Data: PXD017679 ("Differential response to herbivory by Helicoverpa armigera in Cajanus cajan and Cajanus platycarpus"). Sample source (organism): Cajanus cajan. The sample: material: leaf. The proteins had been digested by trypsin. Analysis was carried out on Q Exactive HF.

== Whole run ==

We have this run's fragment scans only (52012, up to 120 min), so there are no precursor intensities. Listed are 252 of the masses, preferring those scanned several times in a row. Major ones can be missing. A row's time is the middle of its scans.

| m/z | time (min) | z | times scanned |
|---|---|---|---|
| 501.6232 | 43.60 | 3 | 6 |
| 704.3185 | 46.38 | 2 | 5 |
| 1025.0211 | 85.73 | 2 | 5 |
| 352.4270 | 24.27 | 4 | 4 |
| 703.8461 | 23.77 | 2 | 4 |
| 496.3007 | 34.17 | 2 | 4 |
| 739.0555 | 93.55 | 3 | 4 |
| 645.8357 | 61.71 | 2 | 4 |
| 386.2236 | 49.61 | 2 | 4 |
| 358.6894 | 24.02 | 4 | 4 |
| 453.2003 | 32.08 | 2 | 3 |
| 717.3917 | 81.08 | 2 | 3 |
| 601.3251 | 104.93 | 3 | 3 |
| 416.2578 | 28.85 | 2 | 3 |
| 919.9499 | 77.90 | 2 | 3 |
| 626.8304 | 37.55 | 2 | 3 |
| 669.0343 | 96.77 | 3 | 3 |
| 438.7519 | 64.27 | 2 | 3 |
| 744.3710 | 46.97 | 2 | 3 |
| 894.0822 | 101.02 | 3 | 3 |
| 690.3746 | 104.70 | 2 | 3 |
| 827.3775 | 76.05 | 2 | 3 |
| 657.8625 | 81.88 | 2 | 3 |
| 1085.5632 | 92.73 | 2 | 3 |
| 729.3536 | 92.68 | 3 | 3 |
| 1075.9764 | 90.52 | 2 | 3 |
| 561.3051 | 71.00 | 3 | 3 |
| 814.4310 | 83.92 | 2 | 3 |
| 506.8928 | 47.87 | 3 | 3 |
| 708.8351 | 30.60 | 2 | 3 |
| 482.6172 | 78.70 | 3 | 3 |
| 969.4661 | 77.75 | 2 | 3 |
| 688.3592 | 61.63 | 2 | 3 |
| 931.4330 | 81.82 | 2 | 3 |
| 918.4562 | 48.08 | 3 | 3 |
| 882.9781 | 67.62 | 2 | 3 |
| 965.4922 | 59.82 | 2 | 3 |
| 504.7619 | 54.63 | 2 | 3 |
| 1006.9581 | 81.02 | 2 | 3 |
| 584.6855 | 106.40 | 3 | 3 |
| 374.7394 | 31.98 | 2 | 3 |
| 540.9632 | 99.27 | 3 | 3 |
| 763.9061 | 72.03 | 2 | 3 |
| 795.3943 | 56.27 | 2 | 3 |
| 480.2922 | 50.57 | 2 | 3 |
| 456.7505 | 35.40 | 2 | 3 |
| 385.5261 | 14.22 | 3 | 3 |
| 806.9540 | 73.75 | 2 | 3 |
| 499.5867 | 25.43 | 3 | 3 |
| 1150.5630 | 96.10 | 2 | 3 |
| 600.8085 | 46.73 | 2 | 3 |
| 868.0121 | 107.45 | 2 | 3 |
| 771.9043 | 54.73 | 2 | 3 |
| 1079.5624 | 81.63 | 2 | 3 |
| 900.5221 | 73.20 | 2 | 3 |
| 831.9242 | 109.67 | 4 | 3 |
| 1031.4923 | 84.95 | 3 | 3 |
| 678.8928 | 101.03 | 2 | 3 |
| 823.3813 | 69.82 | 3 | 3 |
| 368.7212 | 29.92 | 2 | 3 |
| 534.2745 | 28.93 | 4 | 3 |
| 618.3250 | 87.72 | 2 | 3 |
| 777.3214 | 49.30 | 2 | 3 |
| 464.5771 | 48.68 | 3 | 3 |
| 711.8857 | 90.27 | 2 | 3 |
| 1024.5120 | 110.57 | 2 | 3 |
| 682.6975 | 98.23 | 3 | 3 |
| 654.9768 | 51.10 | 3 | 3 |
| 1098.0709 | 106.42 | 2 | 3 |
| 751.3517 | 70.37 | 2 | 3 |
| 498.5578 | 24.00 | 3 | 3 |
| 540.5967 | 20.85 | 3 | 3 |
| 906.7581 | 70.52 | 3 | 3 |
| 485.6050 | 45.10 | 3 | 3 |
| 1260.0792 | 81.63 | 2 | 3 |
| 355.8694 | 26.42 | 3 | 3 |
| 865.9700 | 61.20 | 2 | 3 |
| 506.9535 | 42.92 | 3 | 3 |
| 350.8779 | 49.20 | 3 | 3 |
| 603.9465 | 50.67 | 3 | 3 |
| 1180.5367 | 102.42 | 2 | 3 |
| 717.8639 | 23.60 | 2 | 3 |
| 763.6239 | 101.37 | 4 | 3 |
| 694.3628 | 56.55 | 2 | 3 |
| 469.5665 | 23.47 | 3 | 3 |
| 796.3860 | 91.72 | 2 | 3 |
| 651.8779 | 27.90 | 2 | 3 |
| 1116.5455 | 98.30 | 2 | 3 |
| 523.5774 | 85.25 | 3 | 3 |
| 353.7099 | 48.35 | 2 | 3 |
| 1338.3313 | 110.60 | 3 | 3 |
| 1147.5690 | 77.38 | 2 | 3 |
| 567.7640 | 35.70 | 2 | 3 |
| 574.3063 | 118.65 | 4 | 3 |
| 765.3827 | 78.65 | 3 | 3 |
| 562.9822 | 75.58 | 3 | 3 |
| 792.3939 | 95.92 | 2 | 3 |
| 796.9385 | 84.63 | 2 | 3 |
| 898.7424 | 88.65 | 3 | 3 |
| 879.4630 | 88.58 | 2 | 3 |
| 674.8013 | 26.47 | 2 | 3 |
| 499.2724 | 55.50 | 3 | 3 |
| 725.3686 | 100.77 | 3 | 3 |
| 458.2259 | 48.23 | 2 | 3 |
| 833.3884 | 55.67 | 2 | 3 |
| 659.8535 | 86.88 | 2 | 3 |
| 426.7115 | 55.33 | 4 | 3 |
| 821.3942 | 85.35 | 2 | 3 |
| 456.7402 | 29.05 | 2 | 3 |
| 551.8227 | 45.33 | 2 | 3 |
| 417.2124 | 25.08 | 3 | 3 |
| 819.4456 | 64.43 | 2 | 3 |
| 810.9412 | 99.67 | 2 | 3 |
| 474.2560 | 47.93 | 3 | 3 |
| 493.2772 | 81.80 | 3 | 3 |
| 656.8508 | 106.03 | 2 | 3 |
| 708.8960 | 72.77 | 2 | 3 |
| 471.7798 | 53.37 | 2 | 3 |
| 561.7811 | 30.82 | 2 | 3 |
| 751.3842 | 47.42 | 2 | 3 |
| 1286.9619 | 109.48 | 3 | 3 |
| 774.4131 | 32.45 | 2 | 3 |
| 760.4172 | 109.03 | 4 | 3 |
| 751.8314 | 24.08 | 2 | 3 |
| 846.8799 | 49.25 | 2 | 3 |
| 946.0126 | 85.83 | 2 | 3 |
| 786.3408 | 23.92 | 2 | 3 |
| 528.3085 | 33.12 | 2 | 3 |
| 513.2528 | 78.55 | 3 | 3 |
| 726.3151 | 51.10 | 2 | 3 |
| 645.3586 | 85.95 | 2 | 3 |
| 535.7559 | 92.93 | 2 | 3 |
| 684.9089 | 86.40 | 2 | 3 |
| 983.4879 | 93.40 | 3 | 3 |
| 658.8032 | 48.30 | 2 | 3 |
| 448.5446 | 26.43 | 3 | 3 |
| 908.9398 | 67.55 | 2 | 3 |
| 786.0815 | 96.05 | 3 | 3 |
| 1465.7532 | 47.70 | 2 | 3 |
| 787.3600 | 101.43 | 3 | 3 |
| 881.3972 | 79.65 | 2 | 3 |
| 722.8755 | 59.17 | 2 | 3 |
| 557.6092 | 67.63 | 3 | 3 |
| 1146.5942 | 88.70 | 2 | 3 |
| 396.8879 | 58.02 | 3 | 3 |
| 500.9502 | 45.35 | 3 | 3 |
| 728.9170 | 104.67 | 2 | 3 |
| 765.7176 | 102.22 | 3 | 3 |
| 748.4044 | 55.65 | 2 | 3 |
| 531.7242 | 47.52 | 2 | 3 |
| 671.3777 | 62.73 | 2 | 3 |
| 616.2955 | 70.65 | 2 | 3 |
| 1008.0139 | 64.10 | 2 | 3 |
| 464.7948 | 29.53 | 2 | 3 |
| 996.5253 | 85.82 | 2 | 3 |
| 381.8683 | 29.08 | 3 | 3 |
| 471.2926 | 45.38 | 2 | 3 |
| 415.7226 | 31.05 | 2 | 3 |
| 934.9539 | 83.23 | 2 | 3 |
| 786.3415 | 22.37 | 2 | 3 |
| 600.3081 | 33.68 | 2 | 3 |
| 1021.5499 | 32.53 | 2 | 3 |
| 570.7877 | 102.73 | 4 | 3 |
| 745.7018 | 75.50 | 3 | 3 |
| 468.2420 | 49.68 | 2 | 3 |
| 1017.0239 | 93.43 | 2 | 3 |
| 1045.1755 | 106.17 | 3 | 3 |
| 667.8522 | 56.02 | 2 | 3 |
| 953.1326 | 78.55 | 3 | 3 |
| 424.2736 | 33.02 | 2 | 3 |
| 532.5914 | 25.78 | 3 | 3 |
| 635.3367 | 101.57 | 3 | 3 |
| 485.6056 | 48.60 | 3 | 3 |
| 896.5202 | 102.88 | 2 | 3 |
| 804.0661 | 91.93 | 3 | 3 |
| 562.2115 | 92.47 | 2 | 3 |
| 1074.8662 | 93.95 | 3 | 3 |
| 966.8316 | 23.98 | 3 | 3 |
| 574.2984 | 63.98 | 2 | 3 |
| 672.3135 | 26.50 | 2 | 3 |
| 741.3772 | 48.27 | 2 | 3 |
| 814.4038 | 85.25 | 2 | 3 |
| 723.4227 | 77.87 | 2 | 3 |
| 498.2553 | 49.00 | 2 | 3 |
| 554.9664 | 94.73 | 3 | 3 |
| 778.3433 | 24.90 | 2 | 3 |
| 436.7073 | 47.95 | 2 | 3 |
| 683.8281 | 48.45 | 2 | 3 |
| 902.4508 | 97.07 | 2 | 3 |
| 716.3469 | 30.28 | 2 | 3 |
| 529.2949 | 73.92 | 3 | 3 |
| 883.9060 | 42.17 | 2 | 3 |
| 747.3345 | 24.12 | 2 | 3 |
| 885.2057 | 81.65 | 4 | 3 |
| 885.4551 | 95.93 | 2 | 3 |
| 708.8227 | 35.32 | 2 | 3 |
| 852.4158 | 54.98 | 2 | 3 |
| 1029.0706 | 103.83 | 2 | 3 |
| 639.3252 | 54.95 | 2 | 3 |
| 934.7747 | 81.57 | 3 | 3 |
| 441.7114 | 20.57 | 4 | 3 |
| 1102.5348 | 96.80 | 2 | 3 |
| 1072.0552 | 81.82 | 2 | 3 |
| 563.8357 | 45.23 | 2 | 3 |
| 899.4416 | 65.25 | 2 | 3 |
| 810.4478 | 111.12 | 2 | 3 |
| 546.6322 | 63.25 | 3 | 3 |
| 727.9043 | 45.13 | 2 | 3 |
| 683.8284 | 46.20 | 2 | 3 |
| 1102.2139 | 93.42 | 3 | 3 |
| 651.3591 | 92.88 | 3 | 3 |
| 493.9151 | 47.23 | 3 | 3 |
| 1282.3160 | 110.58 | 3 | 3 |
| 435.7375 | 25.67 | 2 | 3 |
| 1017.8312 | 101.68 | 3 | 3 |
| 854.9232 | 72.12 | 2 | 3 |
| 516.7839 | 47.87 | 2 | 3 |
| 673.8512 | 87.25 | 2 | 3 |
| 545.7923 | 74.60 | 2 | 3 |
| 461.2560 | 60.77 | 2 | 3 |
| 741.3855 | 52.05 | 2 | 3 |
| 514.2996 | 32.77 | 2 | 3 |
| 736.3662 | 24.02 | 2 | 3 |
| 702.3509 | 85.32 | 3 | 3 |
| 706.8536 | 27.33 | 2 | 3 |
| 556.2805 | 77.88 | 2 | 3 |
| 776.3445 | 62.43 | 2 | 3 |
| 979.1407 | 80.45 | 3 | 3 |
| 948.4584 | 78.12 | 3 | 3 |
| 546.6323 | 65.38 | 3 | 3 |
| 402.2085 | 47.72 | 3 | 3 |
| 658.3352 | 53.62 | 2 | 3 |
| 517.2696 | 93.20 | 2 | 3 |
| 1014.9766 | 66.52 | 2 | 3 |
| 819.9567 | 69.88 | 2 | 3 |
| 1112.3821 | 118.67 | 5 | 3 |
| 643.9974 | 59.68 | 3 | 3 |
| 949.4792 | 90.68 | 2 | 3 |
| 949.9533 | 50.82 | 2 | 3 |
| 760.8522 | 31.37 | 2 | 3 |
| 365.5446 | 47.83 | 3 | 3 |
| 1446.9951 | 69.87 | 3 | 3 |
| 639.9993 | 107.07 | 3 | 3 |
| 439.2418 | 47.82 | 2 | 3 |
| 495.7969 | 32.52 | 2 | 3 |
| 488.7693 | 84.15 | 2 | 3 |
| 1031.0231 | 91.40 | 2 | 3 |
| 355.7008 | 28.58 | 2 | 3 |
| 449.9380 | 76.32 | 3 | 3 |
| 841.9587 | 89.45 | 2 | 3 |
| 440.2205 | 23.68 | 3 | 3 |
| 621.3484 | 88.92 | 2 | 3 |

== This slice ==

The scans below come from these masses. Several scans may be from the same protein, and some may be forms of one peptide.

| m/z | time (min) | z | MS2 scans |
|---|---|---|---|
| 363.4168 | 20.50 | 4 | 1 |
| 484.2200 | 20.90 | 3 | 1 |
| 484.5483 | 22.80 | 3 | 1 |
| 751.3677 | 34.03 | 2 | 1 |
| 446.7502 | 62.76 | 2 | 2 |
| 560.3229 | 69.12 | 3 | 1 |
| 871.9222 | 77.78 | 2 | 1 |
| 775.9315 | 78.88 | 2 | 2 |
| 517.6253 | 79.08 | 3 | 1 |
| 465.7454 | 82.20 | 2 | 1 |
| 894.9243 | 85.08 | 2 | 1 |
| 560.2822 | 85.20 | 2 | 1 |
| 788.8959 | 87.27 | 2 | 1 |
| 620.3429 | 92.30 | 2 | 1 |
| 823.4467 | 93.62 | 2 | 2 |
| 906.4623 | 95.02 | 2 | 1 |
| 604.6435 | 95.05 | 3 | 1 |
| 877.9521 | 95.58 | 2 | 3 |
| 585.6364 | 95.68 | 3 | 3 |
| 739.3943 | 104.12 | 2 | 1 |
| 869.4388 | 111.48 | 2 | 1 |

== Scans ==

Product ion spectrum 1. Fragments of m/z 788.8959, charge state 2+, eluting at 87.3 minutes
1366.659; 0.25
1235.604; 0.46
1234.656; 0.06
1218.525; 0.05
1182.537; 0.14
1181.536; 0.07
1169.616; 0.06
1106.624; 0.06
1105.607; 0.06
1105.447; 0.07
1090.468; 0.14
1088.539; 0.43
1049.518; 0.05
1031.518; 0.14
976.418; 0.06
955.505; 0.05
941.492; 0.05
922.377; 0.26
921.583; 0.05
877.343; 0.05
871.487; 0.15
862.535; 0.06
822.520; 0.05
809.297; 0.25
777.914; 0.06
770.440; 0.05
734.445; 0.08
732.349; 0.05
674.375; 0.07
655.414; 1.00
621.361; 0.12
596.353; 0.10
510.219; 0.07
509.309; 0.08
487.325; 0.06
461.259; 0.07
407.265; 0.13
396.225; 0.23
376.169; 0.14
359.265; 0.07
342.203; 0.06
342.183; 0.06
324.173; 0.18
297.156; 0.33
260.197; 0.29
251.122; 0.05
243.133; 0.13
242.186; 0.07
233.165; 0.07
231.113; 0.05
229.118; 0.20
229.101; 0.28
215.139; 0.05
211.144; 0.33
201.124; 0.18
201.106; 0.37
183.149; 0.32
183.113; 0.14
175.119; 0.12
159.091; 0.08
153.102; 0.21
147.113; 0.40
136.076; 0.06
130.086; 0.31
Best match: LPMFGC(cam)TDPAQVLK, 0.99
Protein: Ribulose bisphosphate carboxylase small subunit, chloroplastic (RBCS, A0A151SXE5)
Assigned peaks: 130.09: y1-NH3, 147.11: y1, 183.15: a2, 201.11: int PM-CO, 211.14: b2, 229.10: int PM, 242.19: y2-H2O, 260.20: y2, 297.16: int PAQ, 324.17: b3-H2O, 342.18: b3, 359.27: y3, 376.17: int PMF, 396.23: int PAQV, 487.33: y4, 509.31: int PAQVL, 655.41: y6, 732.35: y13++, 770.44: y7, 871.49: y8, 922.38: b8, 1031.52: y9, 1088.54: y10, 1090.47: b10, 1218.53: b11, 1235.60: y11, 1366.66: y12
Probable co-eluting peptide: LDLEENKIVDFIK (2+), giving 229.12: b2, 342.20: b3, 407.27: y3, 621.36: y5, 734.45: y6, 862.54: y7, 955.51: b8

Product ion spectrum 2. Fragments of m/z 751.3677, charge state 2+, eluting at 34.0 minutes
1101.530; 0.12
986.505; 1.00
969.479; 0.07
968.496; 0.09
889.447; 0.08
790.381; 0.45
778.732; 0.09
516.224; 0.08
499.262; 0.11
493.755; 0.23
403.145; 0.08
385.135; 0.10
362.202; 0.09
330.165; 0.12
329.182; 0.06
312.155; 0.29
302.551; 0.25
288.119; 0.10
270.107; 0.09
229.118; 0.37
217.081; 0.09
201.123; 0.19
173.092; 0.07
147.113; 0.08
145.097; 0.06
Best match: IDTADPVYQHSQK, 0.99
Protein: Eukaryotic translation initiation factor 2A (KK1_028410, A0A151S4W9)
Assigned peaks: 145.10: int TA-CO, 147.11: y1, 173.09: int TA, 201.12: a2, 217.08: int DT, 229.12: b2, 270.11: int DTA-H2O, 288.12: int DTA, 312.16: b3-H2O, 330.17: b3, 362.20: y3, 403.15: int DTAD, 493.76: y8++, 499.26: y4, 516.22: b5, 790.38: y6, 889.45: y7, 968.50: y8-H2O, 969.48: y8-NH3, 986.51: y8, 1101.53: y9

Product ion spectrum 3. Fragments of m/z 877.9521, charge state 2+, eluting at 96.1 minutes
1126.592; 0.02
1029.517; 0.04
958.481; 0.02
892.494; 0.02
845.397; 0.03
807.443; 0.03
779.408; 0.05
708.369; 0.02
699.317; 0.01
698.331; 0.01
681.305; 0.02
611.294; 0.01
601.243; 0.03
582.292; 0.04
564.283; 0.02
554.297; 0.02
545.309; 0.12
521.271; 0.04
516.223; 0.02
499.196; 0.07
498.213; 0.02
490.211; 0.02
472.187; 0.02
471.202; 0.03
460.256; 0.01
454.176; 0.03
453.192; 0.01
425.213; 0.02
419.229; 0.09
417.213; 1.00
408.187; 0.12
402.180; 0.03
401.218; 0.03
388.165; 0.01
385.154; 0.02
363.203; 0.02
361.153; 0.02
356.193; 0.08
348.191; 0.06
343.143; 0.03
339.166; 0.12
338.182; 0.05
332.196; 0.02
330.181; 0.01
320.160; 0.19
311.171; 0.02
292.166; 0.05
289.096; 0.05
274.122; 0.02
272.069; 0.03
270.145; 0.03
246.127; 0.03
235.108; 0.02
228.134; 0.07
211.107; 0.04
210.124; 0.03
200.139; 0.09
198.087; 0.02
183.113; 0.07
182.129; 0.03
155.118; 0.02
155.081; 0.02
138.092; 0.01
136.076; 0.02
Best match: QVQC(cam)ISFIAYKPPGF, 0.99
Protein: Ribulose bisphosphate carboxylase small subunit, chloroplastic (RBCS, A0A151SXE5)
Assigned peaks: 136.08: Imm-Y, 155.08: int PG, 200.14: a2, 210.12: b2-H2O, 211.11: b2-NH3, 228.13: b2, 235.11: int SF, 246.13: int C(cam)I-CO, 274.12: int C(cam)I, 289.10: int QC(cam), 292.17: int YK, 320.16: y3, 330.18: int ISF-H2O, 332.20: int FIA, 338.18: b3-H2O, 339.17: b3-NH3, 343.14: int C(cam)IS-H2O, 348.19: int ISF, 356.19: b3, 361.15: int C(cam)IS, 363.20: int AYK, 388.17: int VQC(cam), 402.18: int QC(cam)I, 417.21: y4, 419.23: int SFIA, 460.26: int AYKP, 498.21: b4-H2O, 499.20: b4-NH3, 516.22: b4, 545.31: y5, 611.29: b5-H2O, 698.33: b6-H2O, 699.32: b6-NH3, 708.37: y6, 779.41: y7, 845.40: b7-H2O, 892.49: y8, 958.48: b8-H2O, 1029.52: b9-H2O, 1126.59: y10

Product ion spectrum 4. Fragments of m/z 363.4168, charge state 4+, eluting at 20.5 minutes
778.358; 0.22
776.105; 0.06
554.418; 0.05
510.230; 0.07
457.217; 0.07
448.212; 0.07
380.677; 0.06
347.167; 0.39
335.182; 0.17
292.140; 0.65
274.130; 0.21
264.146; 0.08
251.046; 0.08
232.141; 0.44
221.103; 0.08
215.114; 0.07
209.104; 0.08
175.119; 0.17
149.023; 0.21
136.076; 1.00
Best match: ENHRSPGYYDGR, 0.90
Protein: Ribulose bisphosphate carboxylase small subunit, chloroplastic (RBCS, A0A151SXE5)
Assigned peaks: 136.08: Imm-Y, 175.12: y1, 215.11: y2-NH3, 232.14: y2, 347.17: y3, 380.68: b7-H2O++, 510.23: y4, 778.36: b7

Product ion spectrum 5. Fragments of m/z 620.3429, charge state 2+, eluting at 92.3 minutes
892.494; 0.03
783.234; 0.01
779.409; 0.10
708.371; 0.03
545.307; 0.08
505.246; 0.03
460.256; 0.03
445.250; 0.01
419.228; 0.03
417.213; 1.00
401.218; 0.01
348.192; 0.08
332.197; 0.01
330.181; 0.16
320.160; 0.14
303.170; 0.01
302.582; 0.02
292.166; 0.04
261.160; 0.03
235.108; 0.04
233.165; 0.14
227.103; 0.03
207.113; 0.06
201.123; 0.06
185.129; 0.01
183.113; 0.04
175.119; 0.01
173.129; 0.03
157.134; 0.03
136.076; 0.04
Against scan 3, the neutral mass is about 515.22 Da lighter. Recurring here: scan 3's y3, y4, y5, y6, y7 and y8.
Best match: ISFIAYKPPGF, 0.99
Protein: Ribulose bisphosphate carboxylase small subunit, chloroplastic (RBCS, A0A151SXE5)
Assigned peaks: 136.08: Imm-Y, 157.13: int IA-CO, 173.13: a2, 183.11: b2-H2O, 185.13: int IA, 201.12: b2, 207.11: int SF-CO, 233.17: int FI-CO, 235.11: int SF, 261.16: int FI, 292.17: int YK, 320.16: y3, 330.18: b3-H2O, 332.20: int FIA, 348.19: b3, 417.21: y4, 419.23: int SFIA, 460.26: int AYKP, 545.31: y5, 708.37: y6, 779.41: y7, 892.49: y8

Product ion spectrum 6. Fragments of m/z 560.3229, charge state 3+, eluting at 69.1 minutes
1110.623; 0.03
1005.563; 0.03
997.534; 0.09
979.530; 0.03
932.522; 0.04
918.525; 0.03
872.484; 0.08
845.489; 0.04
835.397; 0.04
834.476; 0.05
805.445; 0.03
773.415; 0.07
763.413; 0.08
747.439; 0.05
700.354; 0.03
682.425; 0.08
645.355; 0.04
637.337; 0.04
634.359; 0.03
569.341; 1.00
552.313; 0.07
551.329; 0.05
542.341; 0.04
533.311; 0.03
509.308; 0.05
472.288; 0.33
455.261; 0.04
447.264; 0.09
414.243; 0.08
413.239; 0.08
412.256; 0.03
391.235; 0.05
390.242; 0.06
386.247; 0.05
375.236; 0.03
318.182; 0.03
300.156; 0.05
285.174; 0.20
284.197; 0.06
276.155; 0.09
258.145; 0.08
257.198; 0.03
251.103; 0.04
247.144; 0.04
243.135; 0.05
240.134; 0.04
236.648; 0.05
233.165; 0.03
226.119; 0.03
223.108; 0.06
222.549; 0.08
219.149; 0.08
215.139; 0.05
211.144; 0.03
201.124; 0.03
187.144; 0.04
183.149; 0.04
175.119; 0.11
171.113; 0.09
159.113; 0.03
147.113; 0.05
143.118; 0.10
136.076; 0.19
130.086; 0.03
Best match: KKFETLSYLPPLSR, 0.99
Protein: Ribulose bisphosphate carboxylase small subunit, chloroplastic (RBCS, A0A151SXE5)
Assigned peaks: 136.08: Imm-Y, 175.12: y1, 183.15: int LP-CO, 187.14: int TL-CO, 201.12: int LS, 211.14: int LP, 215.14: int TL, 223.11: int SY-CO, 236.65: y4++, 251.10: int SY, 257.20: b2, 285.17: y5++, 375.24: y3, 414.24: y7-H2O++, 455.26: y4-NH3, 472.29: y4, 533.31: b4, 551.33: y5-H2O, 552.31: y5-NH3, 569.34: y5, 634.36: b5, 682.43: y6, 747.44: b6, 834.48: b7, 845.49: y7, 932.52: y8, 979.53: b8-H2O, 997.53: b8, 1110.62: b9

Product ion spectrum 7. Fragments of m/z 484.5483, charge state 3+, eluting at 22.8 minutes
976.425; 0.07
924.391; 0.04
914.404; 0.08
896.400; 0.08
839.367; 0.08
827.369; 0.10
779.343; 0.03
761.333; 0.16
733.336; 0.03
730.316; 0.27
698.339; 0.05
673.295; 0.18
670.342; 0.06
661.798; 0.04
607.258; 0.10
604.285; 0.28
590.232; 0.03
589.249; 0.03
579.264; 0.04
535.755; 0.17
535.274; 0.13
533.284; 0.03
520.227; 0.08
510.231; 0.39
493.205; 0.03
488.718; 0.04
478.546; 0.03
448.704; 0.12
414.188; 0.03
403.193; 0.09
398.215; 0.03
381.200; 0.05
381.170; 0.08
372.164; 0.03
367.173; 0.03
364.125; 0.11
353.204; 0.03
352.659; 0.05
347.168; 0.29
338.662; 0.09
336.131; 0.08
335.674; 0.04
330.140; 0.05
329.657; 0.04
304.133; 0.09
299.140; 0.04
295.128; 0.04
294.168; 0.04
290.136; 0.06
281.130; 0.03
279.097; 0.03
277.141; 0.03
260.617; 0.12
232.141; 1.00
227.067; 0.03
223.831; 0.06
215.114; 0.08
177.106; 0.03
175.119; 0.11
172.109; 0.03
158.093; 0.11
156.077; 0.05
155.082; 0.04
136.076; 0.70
Against scan 4, this peptide measures about 0.98 Da heavier. The peaks in common include scan 4's y1, y2, y3 and y4. Shifted by that mass: that scan's b7 to 779.34.
Best match: EN(deam)HRSPGYYDGR, 0.99
Protein: Ribulose bisphosphate carboxylase small subunit, chloroplastic (RBCS, A0A151SXE5)
Assigned peaks: 136.08: Imm-Y, 155.08: int PG, 158.09: y1-NH3, 175.12: y1, 215.11: y2-NH3, 227.07: b2-H2O, 232.14: y2, 260.62: b4-H2O++, 279.10: int YD, 294.17: int HR, 304.13: b5-H2O++, 330.14: y3-NH3, 347.17: y3, 352.66: b6-H2O++, 364.13: b3-H2O, 381.17: b7-H2O++, 381.20: int HRS, 398.22: int RSPG, 403.19: y10+++, 414.19: y7++, 478.55: p-H2O+++, 493.21: y4-NH3, 510.23: y4, 520.23: b4-H2O, 535.76: y9++, 604.29: y10++, 607.26: b5-H2O, 661.80: y11++, 673.30: y5, 730.32: y6, 761.33: b7-H2O, 779.34: b7, 827.37: y7, 914.40: y8, 924.39: b8-H2O

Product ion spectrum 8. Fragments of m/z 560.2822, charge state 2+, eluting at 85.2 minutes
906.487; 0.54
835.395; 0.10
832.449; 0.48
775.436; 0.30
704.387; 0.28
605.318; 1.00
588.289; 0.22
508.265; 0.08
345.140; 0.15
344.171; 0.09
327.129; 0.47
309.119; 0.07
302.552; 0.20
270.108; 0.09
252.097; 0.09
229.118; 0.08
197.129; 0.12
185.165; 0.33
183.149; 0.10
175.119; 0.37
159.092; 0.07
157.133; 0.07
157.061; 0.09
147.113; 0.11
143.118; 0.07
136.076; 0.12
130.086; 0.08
Best match: (ac)-ASSGAVPFWR, 0.99
Protein: ATP synthase subunit epsilon, mitochondrial (KK1_000053, A0A151SGJ4)
Assigned peaks: 159.09: Imm-W, 175.12: y1, 197.13: int VP, 270.11: b3-H2O, 327.13: b4-H2O, 344.17: y2-NH3, 345.14: b4, 508.27: y3, 588.29: y4-NH3, 605.32: y4, 704.39: y5, 832.45: y7

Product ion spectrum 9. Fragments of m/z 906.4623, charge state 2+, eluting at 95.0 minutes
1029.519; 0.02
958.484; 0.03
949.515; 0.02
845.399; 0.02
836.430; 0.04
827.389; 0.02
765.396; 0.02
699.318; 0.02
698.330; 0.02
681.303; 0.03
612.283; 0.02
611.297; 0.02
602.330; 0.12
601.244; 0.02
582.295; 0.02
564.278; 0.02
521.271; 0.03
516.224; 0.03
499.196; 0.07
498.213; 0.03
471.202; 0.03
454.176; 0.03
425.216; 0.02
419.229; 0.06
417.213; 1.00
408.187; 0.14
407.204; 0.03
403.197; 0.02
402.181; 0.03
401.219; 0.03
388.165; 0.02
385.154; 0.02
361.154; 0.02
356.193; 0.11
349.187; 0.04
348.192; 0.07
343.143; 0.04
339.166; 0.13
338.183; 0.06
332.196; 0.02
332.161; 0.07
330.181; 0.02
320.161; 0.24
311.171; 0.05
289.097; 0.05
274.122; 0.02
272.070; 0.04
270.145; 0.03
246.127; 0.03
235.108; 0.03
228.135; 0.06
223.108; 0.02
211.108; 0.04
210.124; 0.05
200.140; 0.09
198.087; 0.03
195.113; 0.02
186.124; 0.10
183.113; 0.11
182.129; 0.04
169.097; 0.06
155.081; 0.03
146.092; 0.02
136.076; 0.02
Compared with scan 3, the neutral mass is about 57.02 Da heavier. Recurring here: scan 3's b2, b3, b4, y3 and y4. Shifted by that mass: that scan's y5 to 602.33, y6 to 765.40, y7 to 836.43, y8 to 949.52.
Best match: QVQC(cam)ISFIAYK(cam)PPGF, 0.90
Protein: Ribulose bisphosphate carboxylase small subunit, chloroplastic (RBCS, A0A151SXE5)
Assigned peaks: 136.08: Imm-Y, 155.08: int PG, 195.11: int PP, 200.14: a2, 210.12: b2-H2O, 211.11: b2-NH3, 223.11: y2, 228.14: b2, 235.11: int SF, 246.13: int C(cam)I-CO, 274.12: int C(cam)I, 289.10: int QC(cam), 320.16: y3, 330.18: int ISF-H2O, 332.20: int FIA, 338.18: b3-H2O, 339.17: b3-NH3, 343.14: int C(cam)IS-H2O, 348.19: int ISF, 349.19: int YK(cam), 356.19: b3, 361.15: int C(cam)IS, 388.17: int VQC(cam), 402.18: int QC(cam)I, 417.21: y4, 419.23: int SFIA, 498.21: b4-H2O, 499.20: b4-NH3, 516.22: b4, 602.33: y5, 611.30: b5-H2O, 612.28: b5-NH3, 698.33: b6-H2O, 699.32: b6-NH3, 765.40: y6, 836.43: y7, 845.40: b7-H2O, 949.52: y8, 958.48: b8-H2O, 1029.52: b9-H2O

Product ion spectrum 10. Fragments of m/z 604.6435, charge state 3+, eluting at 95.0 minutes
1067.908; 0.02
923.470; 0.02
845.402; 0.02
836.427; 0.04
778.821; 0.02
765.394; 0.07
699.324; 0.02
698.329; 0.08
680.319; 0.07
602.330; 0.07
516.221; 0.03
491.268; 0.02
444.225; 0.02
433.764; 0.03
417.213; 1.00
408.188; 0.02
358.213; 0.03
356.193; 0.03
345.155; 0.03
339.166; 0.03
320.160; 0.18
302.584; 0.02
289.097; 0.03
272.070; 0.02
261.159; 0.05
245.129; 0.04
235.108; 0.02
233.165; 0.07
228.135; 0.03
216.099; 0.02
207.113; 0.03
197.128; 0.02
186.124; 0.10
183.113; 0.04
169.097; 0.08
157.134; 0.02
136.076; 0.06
The same neutral mass as scan 9, at another charge and at about the same time. Shared peaks include scan 9's b2, b3, b4, y3, y4, y5, y6 and y7.
Best match: QVQC(cam)ISFIAYK(cam)PPGF, 0.90
Protein: Ribulose bisphosphate carboxylase small subunit, chloroplastic (RBCS, A0A151SXE5)
Assigned peaks: 136.08: Imm-Y, 207.11: int SF-CO, 228.14: b2, 233.17: int FI-CO, 235.11: int SF, 261.16: int FI, 289.10: int QC(cam), 320.16: y3, 339.17: b3-NH3, 356.19: b3, 417.21: y4, 516.22: b4, 602.33: y5, 698.33: b6-H2O, 765.39: y6, 836.43: y7, 845.40: b7-H2O

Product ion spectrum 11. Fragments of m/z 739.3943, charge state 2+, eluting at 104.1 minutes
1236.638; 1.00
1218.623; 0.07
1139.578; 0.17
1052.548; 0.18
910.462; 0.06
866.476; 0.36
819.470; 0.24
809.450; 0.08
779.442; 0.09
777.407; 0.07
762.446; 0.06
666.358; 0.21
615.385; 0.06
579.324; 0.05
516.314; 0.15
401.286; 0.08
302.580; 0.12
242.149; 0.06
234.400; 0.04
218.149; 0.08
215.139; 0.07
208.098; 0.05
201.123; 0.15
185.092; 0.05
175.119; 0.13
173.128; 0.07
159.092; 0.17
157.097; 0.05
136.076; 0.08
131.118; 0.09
Best match: IQPSWSLSSIFGR, 0.99
Protein: GPI transamidase component PIG-T (KK1_008850, A0A151TRJ9)
Assigned peaks: 157.10: int PS-CO, 159.09: Imm-W, 173.13: int SL-CO, 175.12: y1, 185.09: int PS, 201.12: int SL, 242.15: b2, 579.32: y5, 666.36: y6, 779.44: y7, 866.48: y8, 1052.55: y9, 1139.58: y10, 1218.62: y11-H2O, 1236.64: y11

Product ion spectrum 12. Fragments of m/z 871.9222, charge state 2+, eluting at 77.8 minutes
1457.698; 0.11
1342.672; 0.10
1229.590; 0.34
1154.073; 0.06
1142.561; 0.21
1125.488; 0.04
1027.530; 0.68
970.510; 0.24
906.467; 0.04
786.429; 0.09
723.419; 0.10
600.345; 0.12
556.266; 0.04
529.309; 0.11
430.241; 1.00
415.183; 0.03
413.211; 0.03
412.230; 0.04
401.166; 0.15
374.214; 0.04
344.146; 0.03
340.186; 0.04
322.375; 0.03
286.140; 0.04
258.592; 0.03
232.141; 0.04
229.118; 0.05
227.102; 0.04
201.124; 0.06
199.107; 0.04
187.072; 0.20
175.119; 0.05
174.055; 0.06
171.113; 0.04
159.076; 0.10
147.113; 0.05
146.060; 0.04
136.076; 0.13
Best match: unknown

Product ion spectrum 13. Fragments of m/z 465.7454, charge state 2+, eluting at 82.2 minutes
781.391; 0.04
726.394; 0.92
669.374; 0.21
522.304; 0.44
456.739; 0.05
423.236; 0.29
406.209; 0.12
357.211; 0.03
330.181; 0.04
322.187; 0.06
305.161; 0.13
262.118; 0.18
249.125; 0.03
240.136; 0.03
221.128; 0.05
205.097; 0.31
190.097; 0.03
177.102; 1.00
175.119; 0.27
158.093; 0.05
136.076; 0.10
Best match: GFGFVTFR, 0.99
Protein: RRM domain-containing protein (KK1_022366, A0A151TNT3)
Assigned peaks: 158.09: y1-NH3, 175.12: y1, 177.10: a2, 205.10: b2, 221.13: int TF-CO, 249.13: int TF, 262.12: b3, 305.16: y2-NH3, 322.19: y2, 406.21: y3-NH3, 423.24: y3, 456.74: p-H2O++, 522.30: y4, 669.37: y5, 726.39: y6

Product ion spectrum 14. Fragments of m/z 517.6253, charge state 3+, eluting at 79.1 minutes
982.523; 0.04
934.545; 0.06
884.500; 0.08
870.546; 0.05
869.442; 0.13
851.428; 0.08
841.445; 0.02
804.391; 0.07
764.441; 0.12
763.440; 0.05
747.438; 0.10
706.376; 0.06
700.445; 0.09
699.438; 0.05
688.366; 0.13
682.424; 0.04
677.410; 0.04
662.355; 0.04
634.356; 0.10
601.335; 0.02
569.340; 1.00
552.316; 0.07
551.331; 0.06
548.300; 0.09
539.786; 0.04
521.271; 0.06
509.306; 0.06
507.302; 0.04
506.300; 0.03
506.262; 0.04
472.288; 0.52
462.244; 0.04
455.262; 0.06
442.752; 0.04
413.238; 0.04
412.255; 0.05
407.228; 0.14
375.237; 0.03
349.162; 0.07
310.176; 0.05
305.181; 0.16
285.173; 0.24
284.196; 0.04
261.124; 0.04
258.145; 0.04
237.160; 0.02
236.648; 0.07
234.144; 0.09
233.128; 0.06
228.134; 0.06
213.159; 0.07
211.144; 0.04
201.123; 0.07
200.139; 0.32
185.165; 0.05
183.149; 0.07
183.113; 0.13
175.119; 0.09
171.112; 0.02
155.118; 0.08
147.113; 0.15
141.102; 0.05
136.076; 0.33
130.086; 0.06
Compared with scan 6, the neutral mass is about 128.09 Da lighter. The peaks in common include that scan's y1, y3, y4, y4++, y5, y5++ and y6. Shifted by that mass: that scan's b5 to 506.26 (b4 here), b7 to 706.38 (b6 here), b8 to 869.44 (b7 here), b9 to 982.52 (b8 here).
Best match: KFETLSYLPPLSR, 0.99
Protein: Ribulose bisphosphate carboxylase small subunit, chloroplastic (RBCS, A0A151SXE5)
Assigned peaks: 136.08: Imm-Y, 175.12: y1, 183.11: int LS-H2O, 183.15: int LP-CO, 201.12: int LS, 211.14: int LP, 228.13: y4-NH3++, 236.65: y4++, 285.17: y5++, 310.18: b5++, 375.24: y3, 455.26: y4-NH3, 472.29: y4, 506.26: b4, 551.33: y5-H2O, 552.32: y5-NH3, 569.34: y5, 601.34: b5-H2O, 682.42: y6, 688.37: b6-H2O, 706.38: b6, 841.45: a7, 851.43: b7-H2O, 869.44: b7, 982.52: b8
Probable co-eluting peptide: NLLDPNHILNPYK (3+), giving 147.11: y1, 407.23: y3, 521.27: y4, 634.36: y5, 747.44: y6, 884.50: y7

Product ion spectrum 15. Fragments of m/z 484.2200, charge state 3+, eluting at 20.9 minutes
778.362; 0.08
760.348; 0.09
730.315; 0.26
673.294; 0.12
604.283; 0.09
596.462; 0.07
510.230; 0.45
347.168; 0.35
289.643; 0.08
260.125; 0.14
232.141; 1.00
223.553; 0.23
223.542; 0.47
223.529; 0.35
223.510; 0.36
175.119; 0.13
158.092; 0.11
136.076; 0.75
The same neutral mass as scan 4, at another charge and at about the same time. Shared peaks include scan 4's b7, y1, y2, y3 and y4.
Best match: ENHRSPGYYDGR, 0.99
Protein: Ribulose bisphosphate carboxylase small subunit, chloroplastic (RBCS, A0A151SXE5)
Assigned peaks: 136.08: Imm-Y, 158.09: y1-NH3, 175.12: y1, 232.14: y2, 260.13: b4-H2O++, 347.17: y3, 510.23: y4, 604.28: y10++, 673.29: y5, 730.32: y6, 760.35: b7-H2O, 778.36: b7

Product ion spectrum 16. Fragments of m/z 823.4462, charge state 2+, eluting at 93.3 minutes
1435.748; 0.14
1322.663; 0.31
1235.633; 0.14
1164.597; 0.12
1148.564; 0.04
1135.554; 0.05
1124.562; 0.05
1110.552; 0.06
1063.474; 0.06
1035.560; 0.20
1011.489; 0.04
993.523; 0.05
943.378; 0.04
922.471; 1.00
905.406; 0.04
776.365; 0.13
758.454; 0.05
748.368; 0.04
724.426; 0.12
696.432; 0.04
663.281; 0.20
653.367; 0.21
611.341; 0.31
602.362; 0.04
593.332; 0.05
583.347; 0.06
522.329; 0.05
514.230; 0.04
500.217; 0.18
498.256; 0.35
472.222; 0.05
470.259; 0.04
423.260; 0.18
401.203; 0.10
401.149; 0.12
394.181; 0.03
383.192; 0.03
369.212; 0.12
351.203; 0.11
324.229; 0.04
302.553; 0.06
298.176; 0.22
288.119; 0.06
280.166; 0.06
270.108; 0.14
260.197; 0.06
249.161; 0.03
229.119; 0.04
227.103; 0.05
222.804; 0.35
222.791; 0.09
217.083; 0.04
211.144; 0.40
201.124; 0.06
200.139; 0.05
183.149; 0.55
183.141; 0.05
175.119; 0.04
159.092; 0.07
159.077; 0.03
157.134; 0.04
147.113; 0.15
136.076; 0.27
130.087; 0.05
Best match: no reliable match

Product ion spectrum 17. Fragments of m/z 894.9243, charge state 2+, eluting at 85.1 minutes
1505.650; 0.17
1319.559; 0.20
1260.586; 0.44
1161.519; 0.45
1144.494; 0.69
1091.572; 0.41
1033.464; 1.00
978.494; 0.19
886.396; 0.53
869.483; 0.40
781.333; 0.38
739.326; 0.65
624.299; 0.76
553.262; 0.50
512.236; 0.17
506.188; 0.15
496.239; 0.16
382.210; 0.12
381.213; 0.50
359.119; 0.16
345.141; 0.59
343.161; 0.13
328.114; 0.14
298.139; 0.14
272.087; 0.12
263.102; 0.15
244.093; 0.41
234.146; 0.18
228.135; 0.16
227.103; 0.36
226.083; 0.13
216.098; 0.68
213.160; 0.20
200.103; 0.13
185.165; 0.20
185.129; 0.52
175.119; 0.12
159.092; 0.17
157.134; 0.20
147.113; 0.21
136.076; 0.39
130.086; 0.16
Best match: LATNEVQFFDAGDFSK, 0.99
Protein: Eukaryotic translation initiation factor 2A (KK1_028410, A0A151S4W9)
Assigned peaks: 130.09: y1-NH3, 147.11: y1, 157.13: a2, 185.13: b2, 216.10: int TN, 226.08: int NE-H2O, 228.14: int VQ, 234.15: y2, 244.09: int NE, 263.10: int FD, 343.16: int NEV, 345.14: int TNE, 359.12: int DAGD, 381.21: y3, 382.21: b4-H2O, 496.24: y4, 512.24: b5-NH3, 553.26: y5, 624.30: y6, 739.33: y7, 886.40: y8, 1033.46: y9, 1144.49: y10-NH3, 1161.52: y10, 1260.59: y11

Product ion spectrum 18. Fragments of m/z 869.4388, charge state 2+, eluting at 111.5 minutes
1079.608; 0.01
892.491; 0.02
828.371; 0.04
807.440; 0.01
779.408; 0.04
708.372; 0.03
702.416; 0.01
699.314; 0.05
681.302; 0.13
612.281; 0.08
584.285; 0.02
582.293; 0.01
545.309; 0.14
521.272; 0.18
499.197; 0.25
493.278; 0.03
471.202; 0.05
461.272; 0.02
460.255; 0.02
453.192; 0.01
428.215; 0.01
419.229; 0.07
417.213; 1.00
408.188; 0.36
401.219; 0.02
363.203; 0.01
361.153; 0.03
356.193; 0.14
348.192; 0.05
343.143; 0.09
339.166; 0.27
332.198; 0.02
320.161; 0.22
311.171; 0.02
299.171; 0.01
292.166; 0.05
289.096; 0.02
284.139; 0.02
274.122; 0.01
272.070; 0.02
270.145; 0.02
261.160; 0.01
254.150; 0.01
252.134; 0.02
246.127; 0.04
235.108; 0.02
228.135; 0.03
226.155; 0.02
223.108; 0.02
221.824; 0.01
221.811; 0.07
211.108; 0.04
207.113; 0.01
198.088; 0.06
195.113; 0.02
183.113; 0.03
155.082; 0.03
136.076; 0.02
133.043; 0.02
Compared with scan 3, the neutral mass is about 17.03 Da lighter. The peaks in common include that scan's y3, y4, y5, y6, y7 and y8. Shifted by that mass: scan 3's b2 to 211.11, b3 to 339.17, b4 to 499.20.
Best match: (pyro)-QVQC(cam)ISFIAYKPPGF, 0.99
Protein: Ribulose bisphosphate carboxylase small subunit, chloroplastic (RBCS, A0A151SXE5)
Assigned peaks: 133.04: Imm-C(cam), 136.08: Imm-Y, 155.08: int PG, 183.11: a2, 195.11: int PP, 207.11: int SF-CO, 211.11: b2, 223.11: y2, 226.16: int KP, 235.11: int SF, 246.13: int C(cam)I-CO, 252.13: int PPG, 261.16: int FI, 274.12: int C(cam)I, 289.10: int QC(cam), 292.17: int YK, 311.17: a3, 320.16: y3, 332.20: int FIA, 339.17: b3, 343.14: int C(cam)IS-H2O, 348.19: int ISF, 361.15: int C(cam)IS, 363.20: int AYK, 417.21: y4, 419.23: int SFIA, 460.26: int AYKP, 471.20: a4, 499.20: b4, 545.31: y5, 584.29: a5, 612.28: b5, 681.30: b6-H2O, 699.31: b6, 708.37: y6, 779.41: y7, 828.37: b7-H2O, 892.49: y8
Probable co-eluting peptide: VQAEVPWYGIEQEYTLLQTNVK (3+), giving 228.14: b2, 299.17: b3, 428.22: b4, 461.27: y4, 702.42: y6, 1079.61: y9

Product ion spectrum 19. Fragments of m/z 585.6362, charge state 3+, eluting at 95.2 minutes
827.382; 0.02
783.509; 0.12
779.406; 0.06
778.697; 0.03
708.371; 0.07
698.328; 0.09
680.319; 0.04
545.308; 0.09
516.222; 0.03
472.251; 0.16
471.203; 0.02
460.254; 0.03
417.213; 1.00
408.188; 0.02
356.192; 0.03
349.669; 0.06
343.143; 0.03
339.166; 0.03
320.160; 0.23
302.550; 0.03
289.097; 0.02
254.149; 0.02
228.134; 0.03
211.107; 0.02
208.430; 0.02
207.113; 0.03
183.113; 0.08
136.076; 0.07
Same neutral mass as scan 3, at another charge. The peaks in common include scan 3's b2, b3, b4, y3, y4, y5, y6 and y7.
Best match: QVQC(cam)ISFIAYKPPGF, 0.99
Protein: Ribulose bisphosphate carboxylase small subunit, chloroplastic (RBCS, A0A151SXE5)
Assigned peaks: 136.08: Imm-Y, 211.11: b2-NH3, 228.13: b2, 289.10: int QC(cam), 320.16: y3, 339.17: b3-NH3, 356.19: b3, 417.21: y4, 460.25: int AYKP, 516.22: b4, 545.31: y5, 698.33: b6-H2O, 708.37: y6, 779.41: y7

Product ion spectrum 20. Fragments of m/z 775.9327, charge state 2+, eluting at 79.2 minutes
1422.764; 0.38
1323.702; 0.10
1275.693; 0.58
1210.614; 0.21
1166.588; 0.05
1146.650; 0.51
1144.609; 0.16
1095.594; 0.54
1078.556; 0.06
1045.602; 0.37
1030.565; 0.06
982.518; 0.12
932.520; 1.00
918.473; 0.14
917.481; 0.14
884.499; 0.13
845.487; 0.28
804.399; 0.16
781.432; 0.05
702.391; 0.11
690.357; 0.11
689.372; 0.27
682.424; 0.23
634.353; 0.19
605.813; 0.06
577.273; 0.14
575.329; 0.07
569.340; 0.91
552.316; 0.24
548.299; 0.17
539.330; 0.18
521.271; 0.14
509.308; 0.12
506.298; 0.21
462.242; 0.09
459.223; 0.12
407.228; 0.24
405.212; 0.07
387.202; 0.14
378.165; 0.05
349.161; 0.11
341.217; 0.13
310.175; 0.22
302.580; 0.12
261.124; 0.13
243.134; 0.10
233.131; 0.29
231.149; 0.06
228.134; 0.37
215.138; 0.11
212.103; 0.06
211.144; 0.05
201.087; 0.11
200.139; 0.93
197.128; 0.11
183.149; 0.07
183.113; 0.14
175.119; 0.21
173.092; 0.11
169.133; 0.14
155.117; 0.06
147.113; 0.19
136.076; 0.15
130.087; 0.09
The same neutral mass as scan 14, in a different charge state and at about the same time. Recurring here: that scan's b8, y1, y5 and y6.
Best match: KFETLSYLPPLSR, 0.99
Protein: Ribulose bisphosphate carboxylase small subunit, chloroplastic (RBCS, A0A151SXE5)
Assigned peaks: 136.08: Imm-Y, 175.12: y1, 378.17: int FET, 387.20: b3-H2O, 405.21: b3, 552.32: y5-NH3, 569.34: y5, 682.42: y6, 845.49: y7, 932.52: y8, 982.52: b8, 1045.60: y9, 1146.65: y10, 1275.69: y11, 1422.76: y12

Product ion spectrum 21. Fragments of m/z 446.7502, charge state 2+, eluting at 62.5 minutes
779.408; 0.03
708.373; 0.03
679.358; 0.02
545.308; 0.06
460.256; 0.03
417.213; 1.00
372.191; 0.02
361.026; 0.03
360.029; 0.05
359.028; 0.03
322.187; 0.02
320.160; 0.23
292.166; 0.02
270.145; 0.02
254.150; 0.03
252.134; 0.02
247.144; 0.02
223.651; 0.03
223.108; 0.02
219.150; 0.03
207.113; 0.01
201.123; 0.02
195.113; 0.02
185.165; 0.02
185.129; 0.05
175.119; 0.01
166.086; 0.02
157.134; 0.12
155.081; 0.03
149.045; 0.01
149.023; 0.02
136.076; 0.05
Compared with scan 5, this peptide measures about 347.19 Da lighter. The peaks in common include scan 5's y3, y4, y5, y6 and y7.
Best match: IAYKPPGF, 0.99
Protein: Ribulose bisphosphate carboxylase small subunit, chloroplastic (RBCS, A0A151SXE5)
Assigned peaks: 136.08: Imm-Y, 155.08: int PG, 157.13: a2, 166.09: y1, 185.13: b2, 195.11: int PP, 223.11: y2, 252.13: int PPG, 292.17: int YK, 320.16: y3, 417.21: y4, 460.26: int AYKP, 545.31: y5, 708.37: y6, 779.41: y7

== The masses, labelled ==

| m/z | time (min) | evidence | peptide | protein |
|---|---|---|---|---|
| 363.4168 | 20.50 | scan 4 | ENHRSPGYYDGR | RBCS |
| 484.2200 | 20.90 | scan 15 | ENHRSPGYYDGR | RBCS |
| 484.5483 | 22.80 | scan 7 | EN(deam)HRSPGYYDGR | RBCS |
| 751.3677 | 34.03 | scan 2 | IDTADPVYQHSQK | Eukaryotic translation initiation factor 2A (A0A151S4W9) |
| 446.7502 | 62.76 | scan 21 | IAYKPPGF | RBCS |
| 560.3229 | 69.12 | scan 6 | KKFETLSYLPPLSR | RBCS |
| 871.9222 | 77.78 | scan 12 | unlabelled | - |
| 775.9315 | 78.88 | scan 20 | KFETLSYLPPLSR | RBCS |
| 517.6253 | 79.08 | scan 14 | KFETLSYLPPLSR | RBCS |
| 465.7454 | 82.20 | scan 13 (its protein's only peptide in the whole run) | GFGFVTFR | RRM domain-containing protein (A0A151TNT3) (rests on one peptide) |
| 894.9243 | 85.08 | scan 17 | LATNEVQFFDAGDFSK | Eukaryotic translation initiation factor 2A (A0A151S4W9) |
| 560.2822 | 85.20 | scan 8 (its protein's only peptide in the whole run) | (ac)-ASSGAVPFWR | ATP synthase subunit epsilon, mitochondrial (A0A151SGJ4) (rests on one peptide) |
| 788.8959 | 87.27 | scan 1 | LPMFGC(cam)TDPAQVLK | RBCS |
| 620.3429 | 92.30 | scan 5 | ISFIAYKPPGF | RBCS |
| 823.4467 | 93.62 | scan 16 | unlabelled | - |
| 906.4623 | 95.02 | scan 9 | QVQC(cam)ISFIAYK(cam)PPGF | RBCS |
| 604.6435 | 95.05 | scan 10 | QVQC(cam)ISFIAYK(cam)PPGF | RBCS |
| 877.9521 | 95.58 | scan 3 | QVQC(cam)ISFIAYKPPGF | RBCS |
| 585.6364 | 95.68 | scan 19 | QVQC(cam)ISFIAYKPPGF | RBCS |
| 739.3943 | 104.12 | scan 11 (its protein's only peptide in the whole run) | IQPSWSLSSIFGR | GPI transamidase component PIG-T (A0A151TRJ9) (rests on one peptide) |
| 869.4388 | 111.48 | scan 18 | (pyro)-QVQC(cam)ISFIAYKPPGF | RBCS |

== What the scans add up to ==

- Scans 1, 3, 4, 5, 6, 7, 9, 10, 14, 15, 18, 19, 20 and 21: 7 peptides of Ribulose bisphosphate carboxylase small subunit, chloroplastic (RBCS, A0A151SXE5). These scans cover residues 68-81, 103-114, 121-134 and 158-172 of its 172 residues.
- Scans 2 and 17: 2 peptides of Eukaryotic translation initiation factor 2A (KK1_028410, A0A151S4W9). These scans cover residues 133-145 and 167-182 of its 590 residues.